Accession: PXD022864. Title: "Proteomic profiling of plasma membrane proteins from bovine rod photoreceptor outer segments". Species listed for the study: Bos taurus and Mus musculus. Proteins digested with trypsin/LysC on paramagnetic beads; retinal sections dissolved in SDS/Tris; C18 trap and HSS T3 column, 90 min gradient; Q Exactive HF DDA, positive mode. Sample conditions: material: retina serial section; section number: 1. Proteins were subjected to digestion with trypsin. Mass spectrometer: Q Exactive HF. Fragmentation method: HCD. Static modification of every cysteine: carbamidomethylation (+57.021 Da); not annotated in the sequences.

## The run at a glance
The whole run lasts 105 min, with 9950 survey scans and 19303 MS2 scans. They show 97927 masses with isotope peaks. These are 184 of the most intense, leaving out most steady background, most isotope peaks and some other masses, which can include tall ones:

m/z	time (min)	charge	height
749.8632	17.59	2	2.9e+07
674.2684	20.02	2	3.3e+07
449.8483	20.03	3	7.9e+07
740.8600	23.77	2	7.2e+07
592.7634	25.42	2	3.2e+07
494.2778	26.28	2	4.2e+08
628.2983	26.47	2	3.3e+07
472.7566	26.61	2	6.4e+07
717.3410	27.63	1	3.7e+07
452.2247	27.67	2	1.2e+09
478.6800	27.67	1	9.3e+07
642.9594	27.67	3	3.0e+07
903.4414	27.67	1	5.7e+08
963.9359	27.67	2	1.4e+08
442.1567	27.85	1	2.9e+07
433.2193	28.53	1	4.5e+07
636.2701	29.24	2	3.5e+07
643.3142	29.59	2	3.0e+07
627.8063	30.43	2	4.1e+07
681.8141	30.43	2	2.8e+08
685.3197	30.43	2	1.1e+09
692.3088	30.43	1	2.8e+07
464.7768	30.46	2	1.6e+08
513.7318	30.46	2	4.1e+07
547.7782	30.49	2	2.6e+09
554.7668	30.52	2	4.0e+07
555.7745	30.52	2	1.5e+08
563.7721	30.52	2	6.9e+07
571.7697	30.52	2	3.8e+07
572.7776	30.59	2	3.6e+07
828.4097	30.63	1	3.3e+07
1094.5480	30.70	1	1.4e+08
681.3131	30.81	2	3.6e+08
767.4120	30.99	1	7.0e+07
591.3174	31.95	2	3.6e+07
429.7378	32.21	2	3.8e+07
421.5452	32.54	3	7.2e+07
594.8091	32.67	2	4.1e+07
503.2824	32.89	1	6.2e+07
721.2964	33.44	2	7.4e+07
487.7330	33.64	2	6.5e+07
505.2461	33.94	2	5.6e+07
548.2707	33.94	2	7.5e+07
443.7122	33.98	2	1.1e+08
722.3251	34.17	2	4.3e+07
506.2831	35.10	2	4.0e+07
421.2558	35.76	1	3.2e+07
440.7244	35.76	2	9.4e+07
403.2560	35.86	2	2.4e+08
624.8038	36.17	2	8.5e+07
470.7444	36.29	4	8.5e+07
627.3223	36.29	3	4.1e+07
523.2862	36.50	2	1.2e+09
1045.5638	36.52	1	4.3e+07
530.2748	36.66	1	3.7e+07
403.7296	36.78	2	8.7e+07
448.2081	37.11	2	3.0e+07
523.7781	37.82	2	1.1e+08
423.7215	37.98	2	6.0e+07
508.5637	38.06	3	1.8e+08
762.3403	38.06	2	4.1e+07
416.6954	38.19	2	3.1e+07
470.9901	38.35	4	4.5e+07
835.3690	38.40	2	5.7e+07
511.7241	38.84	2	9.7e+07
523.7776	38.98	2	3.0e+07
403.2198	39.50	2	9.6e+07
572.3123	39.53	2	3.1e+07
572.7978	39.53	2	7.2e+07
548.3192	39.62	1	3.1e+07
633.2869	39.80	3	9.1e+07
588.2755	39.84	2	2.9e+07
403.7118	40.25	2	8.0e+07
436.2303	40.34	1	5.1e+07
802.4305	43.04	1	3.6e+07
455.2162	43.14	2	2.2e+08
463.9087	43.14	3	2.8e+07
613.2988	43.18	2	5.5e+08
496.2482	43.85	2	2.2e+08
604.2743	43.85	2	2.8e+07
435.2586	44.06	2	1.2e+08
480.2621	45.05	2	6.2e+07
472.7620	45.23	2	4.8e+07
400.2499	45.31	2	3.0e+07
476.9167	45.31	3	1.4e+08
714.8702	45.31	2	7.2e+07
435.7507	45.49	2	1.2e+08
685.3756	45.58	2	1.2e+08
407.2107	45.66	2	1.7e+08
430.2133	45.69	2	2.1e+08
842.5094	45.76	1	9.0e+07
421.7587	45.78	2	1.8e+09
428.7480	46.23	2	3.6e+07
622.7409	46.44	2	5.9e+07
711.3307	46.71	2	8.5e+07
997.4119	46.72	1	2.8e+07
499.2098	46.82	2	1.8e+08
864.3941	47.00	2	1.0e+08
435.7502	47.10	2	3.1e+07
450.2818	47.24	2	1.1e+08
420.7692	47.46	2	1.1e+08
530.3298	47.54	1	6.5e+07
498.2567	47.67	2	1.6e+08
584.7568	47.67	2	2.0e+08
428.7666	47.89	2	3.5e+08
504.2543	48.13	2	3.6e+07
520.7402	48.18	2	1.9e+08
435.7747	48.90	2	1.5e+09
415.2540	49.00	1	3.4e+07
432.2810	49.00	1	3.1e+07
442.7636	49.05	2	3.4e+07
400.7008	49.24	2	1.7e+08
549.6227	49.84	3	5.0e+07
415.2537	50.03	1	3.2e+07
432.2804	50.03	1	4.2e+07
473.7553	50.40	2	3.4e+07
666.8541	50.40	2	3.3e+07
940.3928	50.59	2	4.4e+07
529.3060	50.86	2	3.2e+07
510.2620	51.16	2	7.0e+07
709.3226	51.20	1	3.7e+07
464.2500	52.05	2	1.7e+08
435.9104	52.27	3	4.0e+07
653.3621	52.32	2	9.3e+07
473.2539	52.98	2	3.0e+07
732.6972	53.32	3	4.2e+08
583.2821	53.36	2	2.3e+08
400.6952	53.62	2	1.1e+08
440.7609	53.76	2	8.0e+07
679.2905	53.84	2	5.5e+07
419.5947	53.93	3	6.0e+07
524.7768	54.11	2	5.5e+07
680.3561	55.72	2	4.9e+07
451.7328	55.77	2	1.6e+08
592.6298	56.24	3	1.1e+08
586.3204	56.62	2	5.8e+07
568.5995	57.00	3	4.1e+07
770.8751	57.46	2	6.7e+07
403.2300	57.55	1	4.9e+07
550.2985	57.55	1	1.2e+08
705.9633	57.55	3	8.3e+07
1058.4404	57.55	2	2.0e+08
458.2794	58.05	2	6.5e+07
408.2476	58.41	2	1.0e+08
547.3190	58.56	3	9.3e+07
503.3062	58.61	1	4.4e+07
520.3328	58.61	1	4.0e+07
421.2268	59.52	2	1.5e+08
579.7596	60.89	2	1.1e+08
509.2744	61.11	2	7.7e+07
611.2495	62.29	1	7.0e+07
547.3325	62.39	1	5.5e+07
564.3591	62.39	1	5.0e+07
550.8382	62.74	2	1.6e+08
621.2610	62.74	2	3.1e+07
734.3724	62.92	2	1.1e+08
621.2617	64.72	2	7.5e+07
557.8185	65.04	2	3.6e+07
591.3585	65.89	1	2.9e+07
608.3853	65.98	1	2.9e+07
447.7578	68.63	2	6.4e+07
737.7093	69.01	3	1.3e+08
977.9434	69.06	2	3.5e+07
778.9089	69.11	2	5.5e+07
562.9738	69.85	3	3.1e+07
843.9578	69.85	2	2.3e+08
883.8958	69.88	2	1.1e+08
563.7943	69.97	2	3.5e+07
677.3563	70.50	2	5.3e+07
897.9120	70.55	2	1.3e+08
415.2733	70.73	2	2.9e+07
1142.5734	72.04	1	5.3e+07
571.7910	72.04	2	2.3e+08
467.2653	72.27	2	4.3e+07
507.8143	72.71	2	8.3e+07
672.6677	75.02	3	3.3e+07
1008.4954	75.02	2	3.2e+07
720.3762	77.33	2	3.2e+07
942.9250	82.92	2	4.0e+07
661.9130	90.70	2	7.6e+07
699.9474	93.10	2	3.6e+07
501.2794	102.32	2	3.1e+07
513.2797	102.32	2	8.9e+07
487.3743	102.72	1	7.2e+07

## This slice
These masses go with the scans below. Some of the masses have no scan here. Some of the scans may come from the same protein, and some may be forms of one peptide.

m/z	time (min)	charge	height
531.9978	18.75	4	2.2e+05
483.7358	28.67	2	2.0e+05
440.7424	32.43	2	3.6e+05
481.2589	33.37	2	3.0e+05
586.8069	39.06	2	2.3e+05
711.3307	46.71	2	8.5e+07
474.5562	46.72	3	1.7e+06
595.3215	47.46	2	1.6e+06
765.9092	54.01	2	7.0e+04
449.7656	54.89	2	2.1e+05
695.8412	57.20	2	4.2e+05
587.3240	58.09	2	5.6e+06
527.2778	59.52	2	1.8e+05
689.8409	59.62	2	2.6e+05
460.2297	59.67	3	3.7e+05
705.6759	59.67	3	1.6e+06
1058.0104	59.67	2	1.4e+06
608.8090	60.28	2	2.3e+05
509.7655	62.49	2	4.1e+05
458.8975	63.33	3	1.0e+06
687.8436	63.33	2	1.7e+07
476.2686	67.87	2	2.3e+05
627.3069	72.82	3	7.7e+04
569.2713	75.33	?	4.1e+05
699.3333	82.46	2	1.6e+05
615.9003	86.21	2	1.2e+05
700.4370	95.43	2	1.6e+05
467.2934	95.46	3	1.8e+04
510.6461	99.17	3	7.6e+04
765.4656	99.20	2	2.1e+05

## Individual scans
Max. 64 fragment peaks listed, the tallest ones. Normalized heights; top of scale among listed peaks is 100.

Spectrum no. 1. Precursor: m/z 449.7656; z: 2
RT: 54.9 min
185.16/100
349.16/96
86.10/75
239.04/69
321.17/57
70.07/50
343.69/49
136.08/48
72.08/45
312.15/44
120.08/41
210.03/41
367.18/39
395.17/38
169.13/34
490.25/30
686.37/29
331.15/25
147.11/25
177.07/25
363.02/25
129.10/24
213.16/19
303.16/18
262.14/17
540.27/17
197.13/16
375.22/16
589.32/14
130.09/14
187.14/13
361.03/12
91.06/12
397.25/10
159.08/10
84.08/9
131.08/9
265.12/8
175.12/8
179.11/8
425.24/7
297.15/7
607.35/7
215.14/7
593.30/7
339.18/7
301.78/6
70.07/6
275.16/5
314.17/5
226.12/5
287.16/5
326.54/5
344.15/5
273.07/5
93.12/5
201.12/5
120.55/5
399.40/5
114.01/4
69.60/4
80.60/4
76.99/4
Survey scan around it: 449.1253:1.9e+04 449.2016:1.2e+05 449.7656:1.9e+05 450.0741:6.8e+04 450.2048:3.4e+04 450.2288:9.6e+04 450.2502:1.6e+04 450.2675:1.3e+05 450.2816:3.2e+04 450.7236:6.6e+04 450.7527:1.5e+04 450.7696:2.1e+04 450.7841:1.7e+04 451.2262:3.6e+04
Call: VLPVDLDK, very strong
From: Oxygen-regulated protein 1 (Rp1, P56716)
What each peak is: 185.16 is a(2), 86.10 is Imm-L/I, 70.07 is Imm-P, 343.69 is y(6)²⁺, 72.08 is Imm-V, 312.15 is internal PVD, 490.25 is y(4), 686.37 is y(6), 147.11 is y(1), 129.10 is y(1)-H2O, 213.16 is b(2), 262.14 is y(2), 540.27 is internal PVDLD, 375.22 is y(3), 589.32 is y(5), 130.09 is y(1)-NH3, 84.08 is Imm-K-NH3, 344.15 is internal DLD

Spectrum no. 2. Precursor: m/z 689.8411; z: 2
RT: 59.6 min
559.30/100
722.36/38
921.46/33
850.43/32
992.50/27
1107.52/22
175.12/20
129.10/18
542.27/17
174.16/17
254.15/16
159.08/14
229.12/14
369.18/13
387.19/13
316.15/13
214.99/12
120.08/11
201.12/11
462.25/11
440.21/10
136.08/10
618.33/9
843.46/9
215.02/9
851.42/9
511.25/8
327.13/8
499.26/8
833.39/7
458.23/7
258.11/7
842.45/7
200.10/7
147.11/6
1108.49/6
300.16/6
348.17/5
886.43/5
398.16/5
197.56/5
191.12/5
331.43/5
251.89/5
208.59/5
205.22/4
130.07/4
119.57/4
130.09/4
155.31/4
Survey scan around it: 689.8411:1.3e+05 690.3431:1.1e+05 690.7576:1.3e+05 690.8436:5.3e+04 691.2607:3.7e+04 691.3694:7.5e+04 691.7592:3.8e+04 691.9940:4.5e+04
Call: ASLDAAQYPPW(kyn)R, strong
From: Rod outer segment membrane protein 1 (Rom1, P32958)
What each peak is: 559.30 is y(4), 722.36 is y(5), 921.46 is y(7), 850.43 is y(6), 992.50 is y(8), 1107.52 is y(9), 175.12 is y(1), 542.27 is y(4)-NH3, 254.15 is b(3)-H2O, 159.08 is b(2), 229.12 is internal LD, 369.18 is b(4)-H2O, 387.19 is b(4), 316.15 is internal SLD, 201.12 is internal SL, 462.25 is y(3), 440.21 is b(5)-H2O, 136.08 is Imm-Y, 511.25 is b(6)-H2O, 833.39 is y(6)-NH3, 458.23 is b(5), 258.11 is internal DAA, 200.10 is internal AQ, 300.16 is internal LDA, 348.17 is y(2)-NH3

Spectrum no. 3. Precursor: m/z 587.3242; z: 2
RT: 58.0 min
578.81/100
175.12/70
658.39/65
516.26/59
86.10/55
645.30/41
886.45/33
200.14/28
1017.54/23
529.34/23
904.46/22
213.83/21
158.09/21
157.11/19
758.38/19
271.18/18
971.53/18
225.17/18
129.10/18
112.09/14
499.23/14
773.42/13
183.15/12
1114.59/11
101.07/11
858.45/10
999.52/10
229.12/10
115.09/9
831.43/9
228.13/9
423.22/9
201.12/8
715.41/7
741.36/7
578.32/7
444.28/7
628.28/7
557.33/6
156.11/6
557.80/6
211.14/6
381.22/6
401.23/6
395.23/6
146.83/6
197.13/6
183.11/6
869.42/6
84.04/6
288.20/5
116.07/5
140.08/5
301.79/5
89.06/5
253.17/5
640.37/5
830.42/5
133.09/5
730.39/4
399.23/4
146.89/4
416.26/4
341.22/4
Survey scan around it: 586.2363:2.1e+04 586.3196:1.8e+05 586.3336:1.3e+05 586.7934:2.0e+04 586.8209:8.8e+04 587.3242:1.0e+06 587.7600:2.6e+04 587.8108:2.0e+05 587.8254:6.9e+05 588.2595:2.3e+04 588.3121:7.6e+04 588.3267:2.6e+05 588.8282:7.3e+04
Call: RLMDELQLR, very strong
From: Rod outer segment membrane protein 1 (Rom1, P32958)
What each peak is: 578.81 is prec-NH3²⁺, 175.12 is y(1), 658.39 is y(5), 516.26 is b(4), 86.10 is Imm-L/I, 645.30 is b(5), 886.45 is b(7), 1017.54 is y(8), 529.34 is y(4), 904.46 is y(7), 158.09 is y(1)-NH3, 157.11 is y(1)-H2O, 758.38 is b(6), 271.18 is y(2)-NH3, 971.53 is a(8), 112.09 is Imm-R-NH3, 499.23 is b(4)-NH3, 773.42 is y(6), 101.07 is Imm-Q, 858.45 is a(7), 999.52 is b(8), 741.36 is b(6)-NH3, 578.32 is prec-H2O²⁺, 628.28 is b(5)-NH3, 401.23 is b(3), 869.42 is b(7)-NH3, 84.04 is Imm-E-H2O, 288.20 is y(2), 253.17 is b(2)-NH3, 399.23 is y(3)-NH3, 416.26 is y(3)

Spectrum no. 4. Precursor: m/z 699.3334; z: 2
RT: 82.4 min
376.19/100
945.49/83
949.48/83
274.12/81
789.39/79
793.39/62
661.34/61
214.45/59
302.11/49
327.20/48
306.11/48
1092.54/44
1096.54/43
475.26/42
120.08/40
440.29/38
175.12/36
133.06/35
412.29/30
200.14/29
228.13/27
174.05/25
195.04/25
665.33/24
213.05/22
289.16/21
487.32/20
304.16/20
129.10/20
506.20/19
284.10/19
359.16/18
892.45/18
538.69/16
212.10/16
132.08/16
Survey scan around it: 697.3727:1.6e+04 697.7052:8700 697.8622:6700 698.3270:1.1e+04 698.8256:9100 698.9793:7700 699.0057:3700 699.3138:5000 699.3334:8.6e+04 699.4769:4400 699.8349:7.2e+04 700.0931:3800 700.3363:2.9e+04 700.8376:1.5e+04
Call: DWFGVQW(kyn)VSNR, moderate
From: Rod outer segment membrane protein 1 (Rom1, P32958), if the peptide is right
What each peak is: 376.19 is y(3), 949.48 is y(8), 274.12 is a(2), 793.39 is y(6), 302.11 is b(2), 1096.54 is y(9), 475.26 is y(4), 120.08 is Imm-F, 175.12 is y(1), 200.14 is internal VQ-CO, 228.13 is internal VQ, 665.33 is y(5), 289.16 is y(2), 304.16 is internal FGV, 506.20 is b(4), 284.10 is b(2)-H2O, 359.16 is y(3)-NH3, 892.45 is y(7)

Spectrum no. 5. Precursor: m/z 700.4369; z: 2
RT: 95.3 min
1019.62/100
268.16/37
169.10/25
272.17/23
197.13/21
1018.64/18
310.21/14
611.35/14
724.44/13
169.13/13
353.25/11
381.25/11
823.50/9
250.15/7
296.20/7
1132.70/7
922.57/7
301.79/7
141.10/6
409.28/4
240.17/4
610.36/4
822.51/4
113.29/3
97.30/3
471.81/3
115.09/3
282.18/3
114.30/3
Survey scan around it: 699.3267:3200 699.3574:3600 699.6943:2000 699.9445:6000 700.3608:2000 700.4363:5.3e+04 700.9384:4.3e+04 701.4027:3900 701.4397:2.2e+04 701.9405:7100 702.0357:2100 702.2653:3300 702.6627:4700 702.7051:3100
Call: APVLPVVLPLQ(deam)PR, strong
From: Rod outer segment membrane protein 1 (Rom1, P32958)
What each peak is: 1019.62 is y(9), 268.16 is b(3), 169.10 is b(2), 272.17 is y(2), 197.13 is internal PV, 310.21 is internal PVL, 611.35 is y(5), 724.44 is y(6), 169.13 is internal PV-CO, 353.25 is a(4), 381.25 is b(4), 823.50 is y(7), 250.15 is b(3)-H2O, 296.20 is internal PVV, 1132.70 is y(10), 922.57 is y(8), 141.10 is a(2), 409.28 is internal VLPV, 240.17 is a(3)

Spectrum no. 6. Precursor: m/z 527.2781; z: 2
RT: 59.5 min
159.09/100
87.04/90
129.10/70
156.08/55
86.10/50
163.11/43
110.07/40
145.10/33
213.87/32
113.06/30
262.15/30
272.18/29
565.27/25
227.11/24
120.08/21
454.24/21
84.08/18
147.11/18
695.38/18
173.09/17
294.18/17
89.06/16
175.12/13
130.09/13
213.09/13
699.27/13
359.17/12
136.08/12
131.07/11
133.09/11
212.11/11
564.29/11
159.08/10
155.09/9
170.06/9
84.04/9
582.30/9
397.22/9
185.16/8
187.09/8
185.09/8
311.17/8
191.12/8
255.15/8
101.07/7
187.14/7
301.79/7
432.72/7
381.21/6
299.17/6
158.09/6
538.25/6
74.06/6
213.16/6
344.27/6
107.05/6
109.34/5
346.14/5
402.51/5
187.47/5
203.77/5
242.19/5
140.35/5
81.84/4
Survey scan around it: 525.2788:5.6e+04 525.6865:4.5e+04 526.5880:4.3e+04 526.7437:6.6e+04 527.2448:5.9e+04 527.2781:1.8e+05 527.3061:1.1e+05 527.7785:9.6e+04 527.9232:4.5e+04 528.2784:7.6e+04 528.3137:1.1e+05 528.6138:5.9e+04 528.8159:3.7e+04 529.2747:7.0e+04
Call: TAWLQGGLAH, very strong
From: Rod outer segment membrane protein 1 (Rom1, P32958)
What each peak is: 159.09 is Imm-W, 156.08 is y(1), 86.10 is Imm-L/I, 110.07 is Imm-H, 145.10 is a(2), 565.27 is y(6)-NH3, 227.11 is y(2), 454.24 is y(5), 695.38 is y(7), 173.09 is b(2), 359.17 is b(3), 84.04 is Imm-Q-NH3, 582.30 is y(6), 397.22 is y(4), 101.07 is Imm-Q, 432.72 is y(8)-NH3²⁺, 299.17 is internal LQG, 74.06 is a(1)

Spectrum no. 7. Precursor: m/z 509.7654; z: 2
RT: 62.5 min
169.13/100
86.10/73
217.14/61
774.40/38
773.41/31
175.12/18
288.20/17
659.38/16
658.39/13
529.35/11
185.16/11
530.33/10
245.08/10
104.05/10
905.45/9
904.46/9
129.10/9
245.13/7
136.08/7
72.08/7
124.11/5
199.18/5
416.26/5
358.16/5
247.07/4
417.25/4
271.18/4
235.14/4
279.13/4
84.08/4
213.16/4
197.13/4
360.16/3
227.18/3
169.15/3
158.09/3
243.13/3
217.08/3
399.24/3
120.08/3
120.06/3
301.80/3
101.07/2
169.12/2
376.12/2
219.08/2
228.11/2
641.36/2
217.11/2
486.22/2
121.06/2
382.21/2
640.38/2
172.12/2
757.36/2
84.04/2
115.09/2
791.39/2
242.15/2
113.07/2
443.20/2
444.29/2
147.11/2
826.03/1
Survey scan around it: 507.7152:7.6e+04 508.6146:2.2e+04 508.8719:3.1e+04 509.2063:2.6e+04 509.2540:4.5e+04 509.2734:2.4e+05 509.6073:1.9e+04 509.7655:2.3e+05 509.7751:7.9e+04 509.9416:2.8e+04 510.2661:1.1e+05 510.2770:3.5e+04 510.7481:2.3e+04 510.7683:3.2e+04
Call: LMDELQ(deam)LR, strong
From: Rod outer segment membrane protein 1 (Rom1, P32958)
What each peak is: 86.10 is Imm-L/I, 217.14 is a(2), 774.40 is y(6), 175.12 is y(1), 288.20 is y(2), 659.38 is y(5), 530.33 is y(4), 245.08 is internal DE, 104.05 is Imm-M, 905.45 is y(7), 245.13 is b(2), 358.16 is internal DEL, 247.07 is internal MD, 417.25 is y(3), 271.18 is y(2)-NH3, 360.16 is b(3), 158.09 is y(1)-NH3, 243.13 is internal EL, 217.08 is internal DE-CO, 399.24 is y(3)-H2O, 376.12 is internal MDE, 219.08 is internal MD-CO, 641.36 is y(5)-H2O, 757.36 is y(6)-NH3, 84.04 is Imm-E-H2O

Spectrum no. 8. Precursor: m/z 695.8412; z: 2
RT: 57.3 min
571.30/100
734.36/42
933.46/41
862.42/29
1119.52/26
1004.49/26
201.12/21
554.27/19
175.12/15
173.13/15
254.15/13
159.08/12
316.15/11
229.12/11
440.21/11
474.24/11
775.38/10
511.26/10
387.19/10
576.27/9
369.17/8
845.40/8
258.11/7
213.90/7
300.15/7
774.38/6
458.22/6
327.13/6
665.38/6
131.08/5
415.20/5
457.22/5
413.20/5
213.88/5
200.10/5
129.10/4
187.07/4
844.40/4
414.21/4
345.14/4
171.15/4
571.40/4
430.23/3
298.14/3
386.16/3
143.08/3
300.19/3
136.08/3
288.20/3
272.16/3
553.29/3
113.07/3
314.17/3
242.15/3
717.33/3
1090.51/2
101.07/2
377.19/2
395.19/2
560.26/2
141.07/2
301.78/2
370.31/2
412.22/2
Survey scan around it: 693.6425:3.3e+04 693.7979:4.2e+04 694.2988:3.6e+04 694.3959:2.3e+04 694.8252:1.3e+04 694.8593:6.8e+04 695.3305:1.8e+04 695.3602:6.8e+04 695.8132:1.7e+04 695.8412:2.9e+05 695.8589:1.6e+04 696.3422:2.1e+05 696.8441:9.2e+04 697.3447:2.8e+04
Against scan 2, the neutral mass is about 12.00 Da heavier. The peaks in common include that scan's b(2), b(4), b(5) and y(1). Shifted by that mass: scan 2's y(3) to 474.24, y(4) to 571.30, y(5) to 734.36, y(6) to 862.42, y(7) to 933.46.
Call: ASLDAAQYPPW(ox)R, moderate
From: Rod outer segment membrane protein 1 (Rom1, P32958), if the peptide is right
What each peak is: 571.30 is y(4), 734.36 is y(5), 933.46 is y(7), 862.42 is y(6), 1119.52 is y(9), 1004.49 is y(8), 201.12 is internal SL, 554.27 is y(4)-NH3, 175.12 is y(1), 173.13 is internal SL-CO, 254.15 is b(3)-H2O, 159.08 is b(2), 316.15 is internal SLD, 229.12 is internal LD, 440.21 is b(5)-H2O, 474.24 is y(3), 387.19 is b(4), 369.17 is b(4)-H2O, 845.40 is y(6)-NH3, 258.11 is internal DAA, 300.15 is internal LDA, 458.22 is b(5), 131.08 is a(2), 457.22 is y(3)-NH3, 200.10 is internal AQ, 187.07 is internal DA, 298.14 is internal SLD-H2O, 386.16 is internal DAAQ, 143.08 is internal AA, 136.08 is Imm-Y, 272.16 is b(3), 553.29 is y(4)-H2O, 717.33 is y(5)-NH3, 101.07 is Imm-Q, 377.19 is y(2), 560.26 is y(9)²⁺, 141.07 is b(2)-H2O

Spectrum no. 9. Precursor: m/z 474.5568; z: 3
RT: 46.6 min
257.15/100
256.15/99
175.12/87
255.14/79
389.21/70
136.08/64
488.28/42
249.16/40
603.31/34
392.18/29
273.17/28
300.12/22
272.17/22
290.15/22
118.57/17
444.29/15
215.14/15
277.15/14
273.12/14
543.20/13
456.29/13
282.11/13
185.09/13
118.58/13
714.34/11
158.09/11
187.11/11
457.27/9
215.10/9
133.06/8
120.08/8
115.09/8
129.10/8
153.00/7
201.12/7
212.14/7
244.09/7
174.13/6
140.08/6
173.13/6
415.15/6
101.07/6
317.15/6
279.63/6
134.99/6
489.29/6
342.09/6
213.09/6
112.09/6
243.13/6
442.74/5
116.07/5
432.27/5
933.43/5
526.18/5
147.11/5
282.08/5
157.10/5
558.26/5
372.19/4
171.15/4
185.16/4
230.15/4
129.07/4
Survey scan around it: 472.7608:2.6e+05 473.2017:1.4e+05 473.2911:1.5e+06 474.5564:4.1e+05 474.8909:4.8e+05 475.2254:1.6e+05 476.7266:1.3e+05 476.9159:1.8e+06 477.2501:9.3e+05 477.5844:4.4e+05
Call: YLDPSDQDVVDR, very strong
From: Rod outer segment membrane protein 1 (Rom1, P32958)
What each peak is: 175.12 is y(1), 389.21 is y(3), 136.08 is Imm-Y, 488.28 is y(4), 249.16 is a(2), 603.31 is y(5), 392.18 is b(3), 300.12 is internal DPS, 290.15 is y(2), 277.15 is b(2), 273.12 is y(2)-NH3, 543.20 is internal PSDQD, 282.11 is internal DPS-H2O, 714.34 is y(6)-NH3, 158.09 is y(1)-NH3, 415.15 is internal DPSD, 101.07 is Imm-Q, 112.09 is Imm-R-NH3, 933.43 is y(8), 558.26 is b(5)-H2O, 372.19 is y(3)-NH3

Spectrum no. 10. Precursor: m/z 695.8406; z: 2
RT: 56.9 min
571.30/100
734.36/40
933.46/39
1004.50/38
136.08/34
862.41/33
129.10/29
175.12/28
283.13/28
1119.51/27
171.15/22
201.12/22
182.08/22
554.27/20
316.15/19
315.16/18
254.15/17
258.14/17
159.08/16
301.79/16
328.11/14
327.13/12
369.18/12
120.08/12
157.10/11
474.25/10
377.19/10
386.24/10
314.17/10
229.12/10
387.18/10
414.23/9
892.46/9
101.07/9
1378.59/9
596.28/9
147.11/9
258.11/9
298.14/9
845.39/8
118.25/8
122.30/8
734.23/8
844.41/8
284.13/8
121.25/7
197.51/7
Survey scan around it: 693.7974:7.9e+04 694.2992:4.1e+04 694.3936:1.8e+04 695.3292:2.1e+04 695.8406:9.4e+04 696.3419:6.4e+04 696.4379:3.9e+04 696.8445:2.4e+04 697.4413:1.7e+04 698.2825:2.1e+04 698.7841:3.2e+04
Against scan 2, this peptide measures about 12.00 Da heavier. The peaks in common include that scan's b(2), b(4) and y(1). Moved by the same mass: scan 2's y(3) to 474.25, y(4) to 571.30, y(5) to 734.36, y(6) to 862.41, y(7) to 933.46.
Call: ASLDAAQYPPW(ox)R, moderate
From: Rod outer segment membrane protein 1 (Rom1, P32958), if the peptide is right
What each peak is: 571.30 is y(4), 734.36 is y(5), 933.46 is y(7), 1004.50 is y(8), 136.08 is Imm-Y, 862.41 is y(6), 175.12 is y(1), 1119.51 is y(9), 201.12 is internal SL, 554.27 is y(4)-NH3, 316.15 is internal SLD, 254.15 is b(3)-H2O, 159.08 is b(2), 369.18 is b(4)-H2O, 474.25 is y(3), 377.19 is y(2), 229.12 is internal LD, 387.18 is b(4), 101.07 is Imm-Q, 258.11 is internal DAA, 298.14 is internal SLD-H2O, 845.39 is y(6)-NH3

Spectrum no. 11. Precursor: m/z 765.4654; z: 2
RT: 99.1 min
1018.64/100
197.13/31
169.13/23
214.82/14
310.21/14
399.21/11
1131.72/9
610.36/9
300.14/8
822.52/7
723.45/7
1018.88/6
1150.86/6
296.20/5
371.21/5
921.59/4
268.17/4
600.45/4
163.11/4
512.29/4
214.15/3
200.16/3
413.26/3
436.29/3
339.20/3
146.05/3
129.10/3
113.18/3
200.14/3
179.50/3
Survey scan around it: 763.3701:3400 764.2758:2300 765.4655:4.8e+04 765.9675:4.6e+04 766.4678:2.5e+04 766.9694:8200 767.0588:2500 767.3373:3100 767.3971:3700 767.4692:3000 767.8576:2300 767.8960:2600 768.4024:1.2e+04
Call: MAPVLPVVLPLQPR, very strong
From: Rod outer segment membrane protein 1 (Rom1, P32958)
What each peak is: 1018.64 is y(9), 197.13 is internal PV, 169.13 is internal PV-CO, 310.21 is internal PVL, 399.21 is b(4), 1131.72 is y(10), 610.36 is y(5), 300.14 is b(3), 822.52 is y(7), 723.45 is y(6), 296.20 is internal PVV, 371.21 is a(4), 921.59 is y(8), 268.17 is internal APV, 512.29 is b(5), 339.20 is internal PLQ

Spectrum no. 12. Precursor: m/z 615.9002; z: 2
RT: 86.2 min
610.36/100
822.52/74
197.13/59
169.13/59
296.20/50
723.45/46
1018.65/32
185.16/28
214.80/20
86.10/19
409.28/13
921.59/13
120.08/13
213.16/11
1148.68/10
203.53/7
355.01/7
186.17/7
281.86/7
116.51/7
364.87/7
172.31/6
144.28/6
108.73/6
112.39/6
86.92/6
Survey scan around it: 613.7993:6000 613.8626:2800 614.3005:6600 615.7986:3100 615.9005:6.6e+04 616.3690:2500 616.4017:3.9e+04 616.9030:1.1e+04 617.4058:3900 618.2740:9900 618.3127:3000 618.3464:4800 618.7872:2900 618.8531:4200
Compared with scan 11, the neutral mass is about 299.13 Da lighter. Shared peaks include that scan's y(5), y(6), y(7) and y(8). Shifted by that mass: scan 11's b(5) to 213.16 (b(2) here).
Call: VLPVVLPLQPR, very strong
From: Rod outer segment membrane protein 1 (Rom1, P32958)
What each peak is: 610.36 is y(5), 822.52 is y(7), 197.13 is internal PV, 169.13 is internal PV-CO, 296.20 is internal PVV, 723.45 is y(6), 185.16 is a(2), 86.10 is Imm-L/I, 409.28 is b(4), 921.59 is y(8), 213.16 is b(2)

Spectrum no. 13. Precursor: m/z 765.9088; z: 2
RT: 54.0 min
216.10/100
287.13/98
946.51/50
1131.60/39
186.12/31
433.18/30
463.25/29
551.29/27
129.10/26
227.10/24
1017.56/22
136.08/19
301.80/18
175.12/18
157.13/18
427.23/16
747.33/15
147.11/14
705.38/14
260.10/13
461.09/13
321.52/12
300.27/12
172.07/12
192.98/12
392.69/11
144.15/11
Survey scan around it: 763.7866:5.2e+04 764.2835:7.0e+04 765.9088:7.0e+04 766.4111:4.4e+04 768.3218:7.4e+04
Call: SQAINAGAIEITSQK, very strong
From: Oxygen-regulated protein 1 (Rp1, P56716)
What each peak is: 216.10 is b(2), 287.13 is b(3), 946.51 is y(9), 1131.60 is y(11), 463.25 is y(4), 129.10 is y(1)-H2O, 1017.56 is y(10), 427.23 is internal QAIN, 147.11 is y(1), 705.38 is y(6)

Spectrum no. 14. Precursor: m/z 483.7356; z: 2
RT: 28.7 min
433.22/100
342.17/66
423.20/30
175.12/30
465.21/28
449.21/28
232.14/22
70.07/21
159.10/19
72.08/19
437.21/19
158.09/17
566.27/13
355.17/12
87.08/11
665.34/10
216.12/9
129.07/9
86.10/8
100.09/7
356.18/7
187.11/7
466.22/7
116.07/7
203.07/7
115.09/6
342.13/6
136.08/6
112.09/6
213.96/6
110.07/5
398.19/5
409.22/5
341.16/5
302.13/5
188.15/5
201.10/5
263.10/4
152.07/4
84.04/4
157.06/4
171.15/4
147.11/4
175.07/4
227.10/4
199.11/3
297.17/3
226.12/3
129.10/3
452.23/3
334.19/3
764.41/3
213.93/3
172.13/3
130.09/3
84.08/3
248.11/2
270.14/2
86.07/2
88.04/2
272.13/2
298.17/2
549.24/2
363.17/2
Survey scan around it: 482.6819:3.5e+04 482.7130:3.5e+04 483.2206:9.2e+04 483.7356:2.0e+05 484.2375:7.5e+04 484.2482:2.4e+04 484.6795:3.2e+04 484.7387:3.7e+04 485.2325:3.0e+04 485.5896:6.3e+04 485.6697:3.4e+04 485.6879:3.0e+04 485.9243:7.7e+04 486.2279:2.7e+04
Call: SDVVNYNR, very strong
From: Oxygen-regulated protein 1 (Rp1, P56716)
What each peak is: 175.12 is y(1), 72.08 is Imm-V, 158.09 is y(1)-NH3, 566.27 is y(4), 665.34 is y(5), 203.07 is b(2), 136.08 is Imm-Y, 112.09 is Imm-R-NH3, 302.13 is b(3), 175.07 is a(2), 452.23 is y(3), 764.41 is y(6), 88.04 is Imm-D, 272.13 is y(2)-NH3, 549.24 is y(4)-NH3

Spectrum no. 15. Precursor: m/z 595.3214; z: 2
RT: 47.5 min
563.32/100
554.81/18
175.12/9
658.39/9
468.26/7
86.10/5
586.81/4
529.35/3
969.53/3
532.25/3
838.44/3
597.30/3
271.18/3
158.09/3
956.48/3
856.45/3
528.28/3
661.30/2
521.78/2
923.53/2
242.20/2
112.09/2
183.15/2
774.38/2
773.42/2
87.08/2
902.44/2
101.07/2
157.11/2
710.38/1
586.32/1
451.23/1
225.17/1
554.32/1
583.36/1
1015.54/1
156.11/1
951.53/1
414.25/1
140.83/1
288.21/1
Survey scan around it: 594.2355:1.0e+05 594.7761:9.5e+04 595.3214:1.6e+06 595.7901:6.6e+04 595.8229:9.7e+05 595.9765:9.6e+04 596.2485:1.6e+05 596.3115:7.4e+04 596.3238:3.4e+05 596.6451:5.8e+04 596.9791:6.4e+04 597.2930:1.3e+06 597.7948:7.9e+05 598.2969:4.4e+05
Against scan 3, this peptide measures about 15.99 Da heavier. Recurring here: that scan's y(1), y(2), y(4), y(5) and y(6). Moved by the same mass: that scan's b(4) to 532.25, b(5) to 661.30, b(6) to 774.38, b(7) to 902.44, b(8) to 1015.54.
Call: RLM(ox)DELQLR, very strong
From: Rod outer segment membrane protein 1 (Rom1, P32958)
What each peak is: 563.32 is prec-CH4SO²⁺, 175.12 is y(1), 658.39 is y(5), 468.26 is b(4)-CH4SO, 86.10 is Imm-L/I, 586.81 is prec-NH3²⁺, 529.35 is y(4), 969.53 is y(8)-CH4SO, 532.25 is b(4), 838.44 is b(7)-CH4SO, 597.30 is b(5)-CH4SO, 271.18 is y(2)-NH3, 158.09 is y(1)-NH3, 661.30 is b(5), 242.20 is a(2), 112.09 is Imm-R-NH3, 774.38 is b(6), 773.42 is y(6), 902.44 is b(7), 101.07 is Imm-Q, 157.11 is y(1)-H2O, 710.38 is b(6)-CH4SO, 586.32 is prec-H2O²⁺, 1015.54 is b(8), 951.53 is b(8)-CH4SO, 288.21 is y(2)

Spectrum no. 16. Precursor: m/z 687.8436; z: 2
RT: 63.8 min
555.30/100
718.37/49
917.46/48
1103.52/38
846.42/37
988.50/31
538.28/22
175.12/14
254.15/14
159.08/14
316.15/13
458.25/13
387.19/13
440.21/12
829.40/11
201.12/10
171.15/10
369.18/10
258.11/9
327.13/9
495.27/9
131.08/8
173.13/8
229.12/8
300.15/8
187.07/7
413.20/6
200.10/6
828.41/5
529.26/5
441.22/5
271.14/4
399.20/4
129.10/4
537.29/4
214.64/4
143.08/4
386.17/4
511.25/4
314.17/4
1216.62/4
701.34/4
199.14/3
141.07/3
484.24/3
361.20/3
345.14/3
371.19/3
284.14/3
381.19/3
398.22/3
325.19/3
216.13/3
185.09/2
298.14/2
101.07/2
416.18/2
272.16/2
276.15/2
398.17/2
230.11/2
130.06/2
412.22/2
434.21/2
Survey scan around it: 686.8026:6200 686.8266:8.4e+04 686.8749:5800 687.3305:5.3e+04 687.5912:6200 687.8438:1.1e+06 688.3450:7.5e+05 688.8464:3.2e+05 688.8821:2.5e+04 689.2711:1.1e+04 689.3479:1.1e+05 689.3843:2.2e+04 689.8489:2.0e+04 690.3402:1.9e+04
Against scan 2, the neutral mass is about 3.99 Da lighter. The peaks in common include scan 2's b(2), b(4) and y(1). Shifted by that mass: that scan's y(3) to 458.25, y(4) to 555.30, y(5) to 718.37, y(6) to 846.42, y(7) to 917.46.
Call: ASLDAAQYPPWR, very strong
From: Rod outer segment membrane protein 1 (Rom1, P32958)
What each peak is: 555.30 is y(4), 718.37 is y(5), 917.46 is y(7), 1103.52 is y(9), 846.42 is y(6), 988.50 is y(8), 538.28 is y(4)-NH3, 175.12 is y(1), 254.15 is b(3)-H2O, 159.08 is b(2), 316.15 is internal SLD, 458.25 is y(3), 387.19 is b(4), 440.21 is b(5)-H2O, 829.40 is y(6)-NH3, 201.12 is internal SL, 369.18 is b(4)-H2O, 258.11 is internal DAA, 131.08 is a(2), 173.13 is internal SL-CO, 229.12 is internal LD, 300.15 is internal LDA, 187.07 is internal DA, 200.10 is internal AQ, 529.26 is b(6), 441.22 is y(3)-NH3, 271.14 is internal AAQ, 537.29 is y(4)-H2O, 143.08 is internal AA, 386.17 is internal DAAQ, 511.25 is b(6)-H2O, 1216.62 is y(10), 701.34 is y(5)-NH3, 141.07 is b(2)-H2O, 361.20 is y(2), 371.19 is internal LDAA, 284.14 is internal PW, 381.19 is internal PPW, 298.14 is internal SLD-H2O, 101.07 is Imm-Q, 272.16 is b(3), 434.21 is internal AAQY

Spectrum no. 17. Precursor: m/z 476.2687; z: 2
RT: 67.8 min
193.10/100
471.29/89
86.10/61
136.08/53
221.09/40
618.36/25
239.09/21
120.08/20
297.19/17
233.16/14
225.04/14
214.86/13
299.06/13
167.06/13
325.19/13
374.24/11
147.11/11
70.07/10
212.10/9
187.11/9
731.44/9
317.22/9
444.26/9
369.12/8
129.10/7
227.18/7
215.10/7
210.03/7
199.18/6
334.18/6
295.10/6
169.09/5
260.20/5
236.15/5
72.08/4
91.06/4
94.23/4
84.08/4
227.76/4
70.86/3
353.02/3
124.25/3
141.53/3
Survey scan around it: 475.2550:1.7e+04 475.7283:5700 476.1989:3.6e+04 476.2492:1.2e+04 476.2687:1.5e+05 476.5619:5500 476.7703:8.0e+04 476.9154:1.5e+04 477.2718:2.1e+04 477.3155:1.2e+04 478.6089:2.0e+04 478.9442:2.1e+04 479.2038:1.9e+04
Call: GYLFPGGLK, very strong
From: Rod outer segment membrane protein 1 (Rom1, P32958)
What each peak is: 193.10 is a(2), 471.29 is y(5), 86.10 is Imm-L/I, 136.08 is Imm-Y, 221.09 is b(2), 618.36 is y(6), 120.08 is Imm-F, 325.19 is internal PGGL, 374.24 is y(4), 147.11 is y(1), 70.07 is Imm-P, 212.10 is internal PGG, 731.44 is y(7), 317.22 is y(3), 129.10 is y(1)-H2O, 334.18 is b(3), 260.20 is y(2), 236.15 is y(5)²⁺, 84.08 is Imm-K-NH3

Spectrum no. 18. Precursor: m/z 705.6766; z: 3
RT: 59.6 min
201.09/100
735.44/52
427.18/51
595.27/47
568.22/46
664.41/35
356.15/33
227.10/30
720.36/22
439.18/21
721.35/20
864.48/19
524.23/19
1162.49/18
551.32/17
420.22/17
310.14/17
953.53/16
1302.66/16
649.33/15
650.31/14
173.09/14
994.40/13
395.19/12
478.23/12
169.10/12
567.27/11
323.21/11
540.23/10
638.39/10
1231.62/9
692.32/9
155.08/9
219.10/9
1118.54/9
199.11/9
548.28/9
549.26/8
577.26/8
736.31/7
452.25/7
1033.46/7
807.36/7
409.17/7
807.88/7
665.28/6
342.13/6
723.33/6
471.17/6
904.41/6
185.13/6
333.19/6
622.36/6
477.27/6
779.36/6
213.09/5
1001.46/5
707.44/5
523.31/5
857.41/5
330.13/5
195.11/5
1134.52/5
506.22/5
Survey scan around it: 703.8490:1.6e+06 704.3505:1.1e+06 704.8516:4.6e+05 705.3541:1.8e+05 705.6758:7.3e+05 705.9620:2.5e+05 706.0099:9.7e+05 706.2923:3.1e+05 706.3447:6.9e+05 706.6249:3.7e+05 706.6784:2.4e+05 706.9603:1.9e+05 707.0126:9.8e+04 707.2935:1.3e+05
Call: PAPEEAPPDEEPPKEVLAEA, very strong
From: Rod outer segment membrane protein 1 (Rom1, P32958)
What each peak is: 201.09 is y(2)-H2O, 427.18 is internal APEE, 595.27 is b(6), 568.22 is internal PPDEE, 664.41 is internal PPKEVL, 356.15 is internal PEE, 439.18 is internal PPDE, 524.23 is b(5), 1162.49 is b(11), 551.32 is internal PPKEV, 310.14 is internal PPD, 953.53 is y(9), 395.19 is b(4), 169.10 is b(2), 323.21 is internal PPK, 638.39 is internal PKEVLA, 692.32 is b(7), 219.10 is y(2), 577.26 is b(6)-H2O, 452.25 is internal EPPK, 665.28 is internal PPDEEP, 342.13 is internal PDE, 471.17 is internal PDEE, 904.41 is b(9), 477.27 is y(9)²⁺, 330.13 is internal EEA, 506.22 is b(5)-H2O

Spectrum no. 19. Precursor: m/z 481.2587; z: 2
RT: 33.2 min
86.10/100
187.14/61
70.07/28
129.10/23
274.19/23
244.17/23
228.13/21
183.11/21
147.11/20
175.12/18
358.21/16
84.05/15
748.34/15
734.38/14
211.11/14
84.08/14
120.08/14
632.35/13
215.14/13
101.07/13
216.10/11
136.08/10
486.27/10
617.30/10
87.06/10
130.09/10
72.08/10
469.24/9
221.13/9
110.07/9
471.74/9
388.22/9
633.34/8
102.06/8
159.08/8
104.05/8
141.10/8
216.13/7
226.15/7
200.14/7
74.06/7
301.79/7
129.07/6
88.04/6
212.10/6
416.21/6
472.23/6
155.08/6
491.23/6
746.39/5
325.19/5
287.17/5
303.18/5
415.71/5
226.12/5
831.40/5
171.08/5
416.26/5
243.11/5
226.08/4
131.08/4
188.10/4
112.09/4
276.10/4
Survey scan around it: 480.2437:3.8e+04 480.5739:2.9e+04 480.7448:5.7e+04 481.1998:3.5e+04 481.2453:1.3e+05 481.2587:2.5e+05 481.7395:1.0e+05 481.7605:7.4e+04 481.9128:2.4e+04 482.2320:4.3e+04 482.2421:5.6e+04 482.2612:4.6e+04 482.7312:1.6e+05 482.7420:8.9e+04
Call: LNTFQNPK, very strong
From: Oxygen-regulated protein 1 (Rp1, P56716)
What each peak is: 86.10 is Imm-L/I, 70.07 is Imm-P, 129.10 is y(1)-H2O, 244.17 is y(2), 228.13 is b(2), 147.11 is y(1), 358.21 is y(3), 84.05 is Imm-Q-NH3, 734.38 is y(6), 211.11 is b(2)-NH3, 84.08 is Imm-K-NH3, 120.08 is Imm-F, 101.07 is Imm-Q, 486.27 is y(4), 87.06 is Imm-N, 130.09 is y(1)-NH3, 469.24 is y(4)-NH3, 633.34 is y(5), 226.15 is y(2)-H2O, 200.14 is a(2), 74.06 is Imm-T, 416.21 is y(7)-NH3²⁺, 491.23 is internal NTFQ, 415.71 is y(7)-H2O²⁺, 831.40 is y(7)-NH3

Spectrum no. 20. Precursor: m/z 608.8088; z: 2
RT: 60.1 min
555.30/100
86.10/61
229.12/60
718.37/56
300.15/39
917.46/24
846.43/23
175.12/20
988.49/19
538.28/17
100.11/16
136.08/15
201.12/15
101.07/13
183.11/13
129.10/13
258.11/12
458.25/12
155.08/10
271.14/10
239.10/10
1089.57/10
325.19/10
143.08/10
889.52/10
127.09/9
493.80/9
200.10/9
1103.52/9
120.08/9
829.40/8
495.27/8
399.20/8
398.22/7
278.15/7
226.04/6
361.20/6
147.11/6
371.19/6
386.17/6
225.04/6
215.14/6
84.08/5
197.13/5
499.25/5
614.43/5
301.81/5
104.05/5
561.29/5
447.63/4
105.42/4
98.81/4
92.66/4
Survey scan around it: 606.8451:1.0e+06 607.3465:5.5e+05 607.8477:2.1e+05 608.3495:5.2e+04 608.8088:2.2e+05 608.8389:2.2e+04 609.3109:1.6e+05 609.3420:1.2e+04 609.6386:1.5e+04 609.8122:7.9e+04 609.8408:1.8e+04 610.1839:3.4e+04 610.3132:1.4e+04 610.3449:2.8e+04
Against scan 16, this peptide measures about 158.07 Da lighter. Shared peaks include that scan's y(2), y(3), y(4), y(5), y(6), y(7), y(8) and y(9). Moved by the same mass: scan 16's b(4) to 229.12 (b(2) here), b(6) to 371.19 (b(4) here).
Call: LDAAQYPPWR, very strong
From: Rod outer segment membrane protein 1 (Rom1, P32958)
What each peak is: 555.30 is y(4), 86.10 is Imm-L/I, 229.12 is b(2), 718.37 is y(5), 300.15 is b(3), 917.46 is y(7), 846.43 is y(6), 175.12 is y(1), 988.49 is y(8), 538.28 is y(4)-NH3, 136.08 is Imm-Y, 201.12 is a(2), 101.07 is Imm-Q, 258.11 is internal DAA, 458.25 is y(3), 271.14 is internal AAQ, 143.08 is internal AA, 200.10 is internal AQ, 1103.52 is y(9), 829.40 is y(6)-NH3, 361.20 is y(2), 371.19 is b(4), 499.25 is b(5)

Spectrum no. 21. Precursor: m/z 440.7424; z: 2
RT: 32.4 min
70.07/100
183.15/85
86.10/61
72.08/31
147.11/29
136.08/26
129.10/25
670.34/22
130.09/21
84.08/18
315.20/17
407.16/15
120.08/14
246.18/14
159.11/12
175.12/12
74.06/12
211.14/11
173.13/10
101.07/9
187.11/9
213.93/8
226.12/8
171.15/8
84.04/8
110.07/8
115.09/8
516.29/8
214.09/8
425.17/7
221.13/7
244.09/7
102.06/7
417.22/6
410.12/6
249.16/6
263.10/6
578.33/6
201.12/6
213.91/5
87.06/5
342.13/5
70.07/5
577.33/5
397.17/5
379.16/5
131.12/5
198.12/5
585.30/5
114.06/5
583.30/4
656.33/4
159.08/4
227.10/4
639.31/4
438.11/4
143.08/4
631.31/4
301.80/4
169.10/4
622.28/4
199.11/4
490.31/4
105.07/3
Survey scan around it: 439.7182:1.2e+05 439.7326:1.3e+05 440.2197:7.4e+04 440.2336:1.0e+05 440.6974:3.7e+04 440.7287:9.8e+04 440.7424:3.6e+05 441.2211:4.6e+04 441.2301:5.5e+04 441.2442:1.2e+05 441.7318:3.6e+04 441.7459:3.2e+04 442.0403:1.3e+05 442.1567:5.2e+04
Call: LPSTFTSK, weak
From: Arrestin domain-containing protein 5 (ARRDC5, Q32KX1, Bos taurus), if the peptide is right
What each peak is: 70.07 is Imm-P, 183.15 is a(2), 86.10 is Imm-L/I, 147.11 is y(1), 129.10 is y(1)-H2O, 670.34 is y(6), 130.09 is y(1)-NH3, 84.08 is Imm-K-NH3, 120.08 is Imm-F, 74.06 is Imm-T, 211.14 is b(2), 583.30 is y(5)

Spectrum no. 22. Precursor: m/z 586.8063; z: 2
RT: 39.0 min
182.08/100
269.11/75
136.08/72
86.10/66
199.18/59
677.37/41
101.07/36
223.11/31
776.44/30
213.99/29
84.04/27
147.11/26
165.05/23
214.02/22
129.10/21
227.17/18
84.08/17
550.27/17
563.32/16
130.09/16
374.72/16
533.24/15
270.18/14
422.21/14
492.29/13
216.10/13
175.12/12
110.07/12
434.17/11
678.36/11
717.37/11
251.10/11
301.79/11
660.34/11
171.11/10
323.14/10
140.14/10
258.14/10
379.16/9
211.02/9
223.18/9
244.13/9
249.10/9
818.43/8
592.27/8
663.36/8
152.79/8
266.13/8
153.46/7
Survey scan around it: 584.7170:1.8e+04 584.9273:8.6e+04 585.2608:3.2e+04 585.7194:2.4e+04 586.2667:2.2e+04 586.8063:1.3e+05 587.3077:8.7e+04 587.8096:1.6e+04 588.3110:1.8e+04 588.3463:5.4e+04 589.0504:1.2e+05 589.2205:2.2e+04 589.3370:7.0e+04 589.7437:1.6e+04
Call: LIQHANVQSY, very strong
From: Syntaxin-binding protein 2 (Stxbp2, Q64324)
What each peak is: 182.08 is y(1), 269.11 is y(2), 136.08 is Imm-Y, 86.10 is Imm-L/I, 199.18 is a(2), 677.37 is b(6), 101.07 is Imm-Q, 776.44 is b(7), 84.04 is Imm-Q-NH3, 227.17 is b(2), 563.32 is b(5), 422.21 is internal HANV, 492.29 is b(4), 216.10 is internal QS, 110.07 is Imm-H, 251.10 is y(2)-H2O, 323.14 is internal HAN, 379.16 is y(3)-H2O, 592.27 is y(5)-H2O, 266.13 is internal QH

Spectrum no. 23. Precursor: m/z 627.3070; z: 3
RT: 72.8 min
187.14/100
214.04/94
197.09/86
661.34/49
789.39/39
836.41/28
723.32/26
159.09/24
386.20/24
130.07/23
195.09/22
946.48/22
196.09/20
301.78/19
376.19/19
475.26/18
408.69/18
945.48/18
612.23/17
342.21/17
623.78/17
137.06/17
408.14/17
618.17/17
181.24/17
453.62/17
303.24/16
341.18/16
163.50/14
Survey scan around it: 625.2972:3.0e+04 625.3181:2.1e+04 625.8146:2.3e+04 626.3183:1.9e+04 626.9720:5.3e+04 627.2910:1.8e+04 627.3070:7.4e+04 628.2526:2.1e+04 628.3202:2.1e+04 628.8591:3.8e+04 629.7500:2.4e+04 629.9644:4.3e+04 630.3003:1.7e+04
Call: HGYKDWFGVQWVSNR via the M+1 peak, strong
From: Rod outer segment membrane protein 1 (Rom1, P32958)
What each peak is: 661.34 is y(5), 789.39 is y(6), 159.09 is Imm-W, 386.20 is y(6)-H2O²⁺, 195.09 is b(2), 946.48 is y(8) 13C, 376.19 is y(3), 475.26 is y(4), 945.48 is y(8)

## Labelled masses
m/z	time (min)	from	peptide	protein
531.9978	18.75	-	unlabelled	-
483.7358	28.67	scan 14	SDVVNYNR	Rp1
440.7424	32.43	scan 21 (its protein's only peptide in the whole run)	LPSTFTSK (only a guess)	ARRDC5, if the peptide is right (rests on one peptide)
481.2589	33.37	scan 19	LNTFQNPK	Rp1
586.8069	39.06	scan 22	LIQHANVQSY	Stxbp2
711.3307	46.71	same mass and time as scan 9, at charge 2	YLDPSDQDVVDR	Rom1
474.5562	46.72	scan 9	YLDPSDQDVVDR	Rom1
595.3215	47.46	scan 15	RLM(ox)DELQLR	Rom1
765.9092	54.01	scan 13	SQAINAGAIEITSQK	Rp1
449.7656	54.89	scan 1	VLPVDLDK	Rp1
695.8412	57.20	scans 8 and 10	ASLDAAQYPPW(ox)R (uncertain)	Rom1, if the peptide is right
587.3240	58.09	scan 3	RLMDELQLR	Rom1
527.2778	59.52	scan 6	TAWLQGGLAH	Rom1
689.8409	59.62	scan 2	ASLDAAQYPPW(kyn)R	Rom1
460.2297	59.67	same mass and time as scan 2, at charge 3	ASLDAAQYPPW(kyn)R	Rom1
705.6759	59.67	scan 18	PAPEEAPPDEEPPKEVLAEA	Rom1
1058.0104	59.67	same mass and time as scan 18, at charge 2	PAPEEAPPDEEPPKEVLAEA	Rom1
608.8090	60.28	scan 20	LDAAQYPPWR	Rom1
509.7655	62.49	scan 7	LMDELQ(deam)LR	Rom1
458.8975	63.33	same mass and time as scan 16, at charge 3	ASLDAAQYPPWR	Rom1
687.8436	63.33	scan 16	ASLDAAQYPPWR	Rom1
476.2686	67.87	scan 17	GYLFPGGLK	Rom1
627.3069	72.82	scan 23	HGYKDWFGVQWVSNR via the M+1 peak	Rom1
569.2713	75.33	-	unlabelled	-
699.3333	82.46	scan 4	DWFGVQW(kyn)VSNR (uncertain)	Rom1, if the peptide is right
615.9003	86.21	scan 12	VLPVVLPLQPR	Rom1
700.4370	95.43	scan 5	APVLPVVLPLQ(deam)PR	Rom1
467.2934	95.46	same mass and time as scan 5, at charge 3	APVLPVVLPLQ(deam)PR	Rom1
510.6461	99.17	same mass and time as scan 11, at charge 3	MAPVLPVVLPLQPR	Rom1
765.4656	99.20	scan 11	MAPVLPVVLPLQPR	Rom1

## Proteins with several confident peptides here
- Scans 1, 13, 14 and 19: 4 peptides of Oxygen-regulated protein 1 (Rp1, P56716). These scans cover residues 111-118, 531-545, 745-752 and 925-932 of its 2095 residues.
- Scans 2, 3, 5, 6, 7, 9, 11, 12, 15, 16, 17, 18, 20 and 23: 12 peptides of Rod outer segment membrane protein 1 (Rom1, P32958). These scans cover residues 1-14, 86-97, 157-165, 172-198, 308-316, 321-330 and 332-351 of its 351 residues. Scans 4, 8 and 10 may belong here too.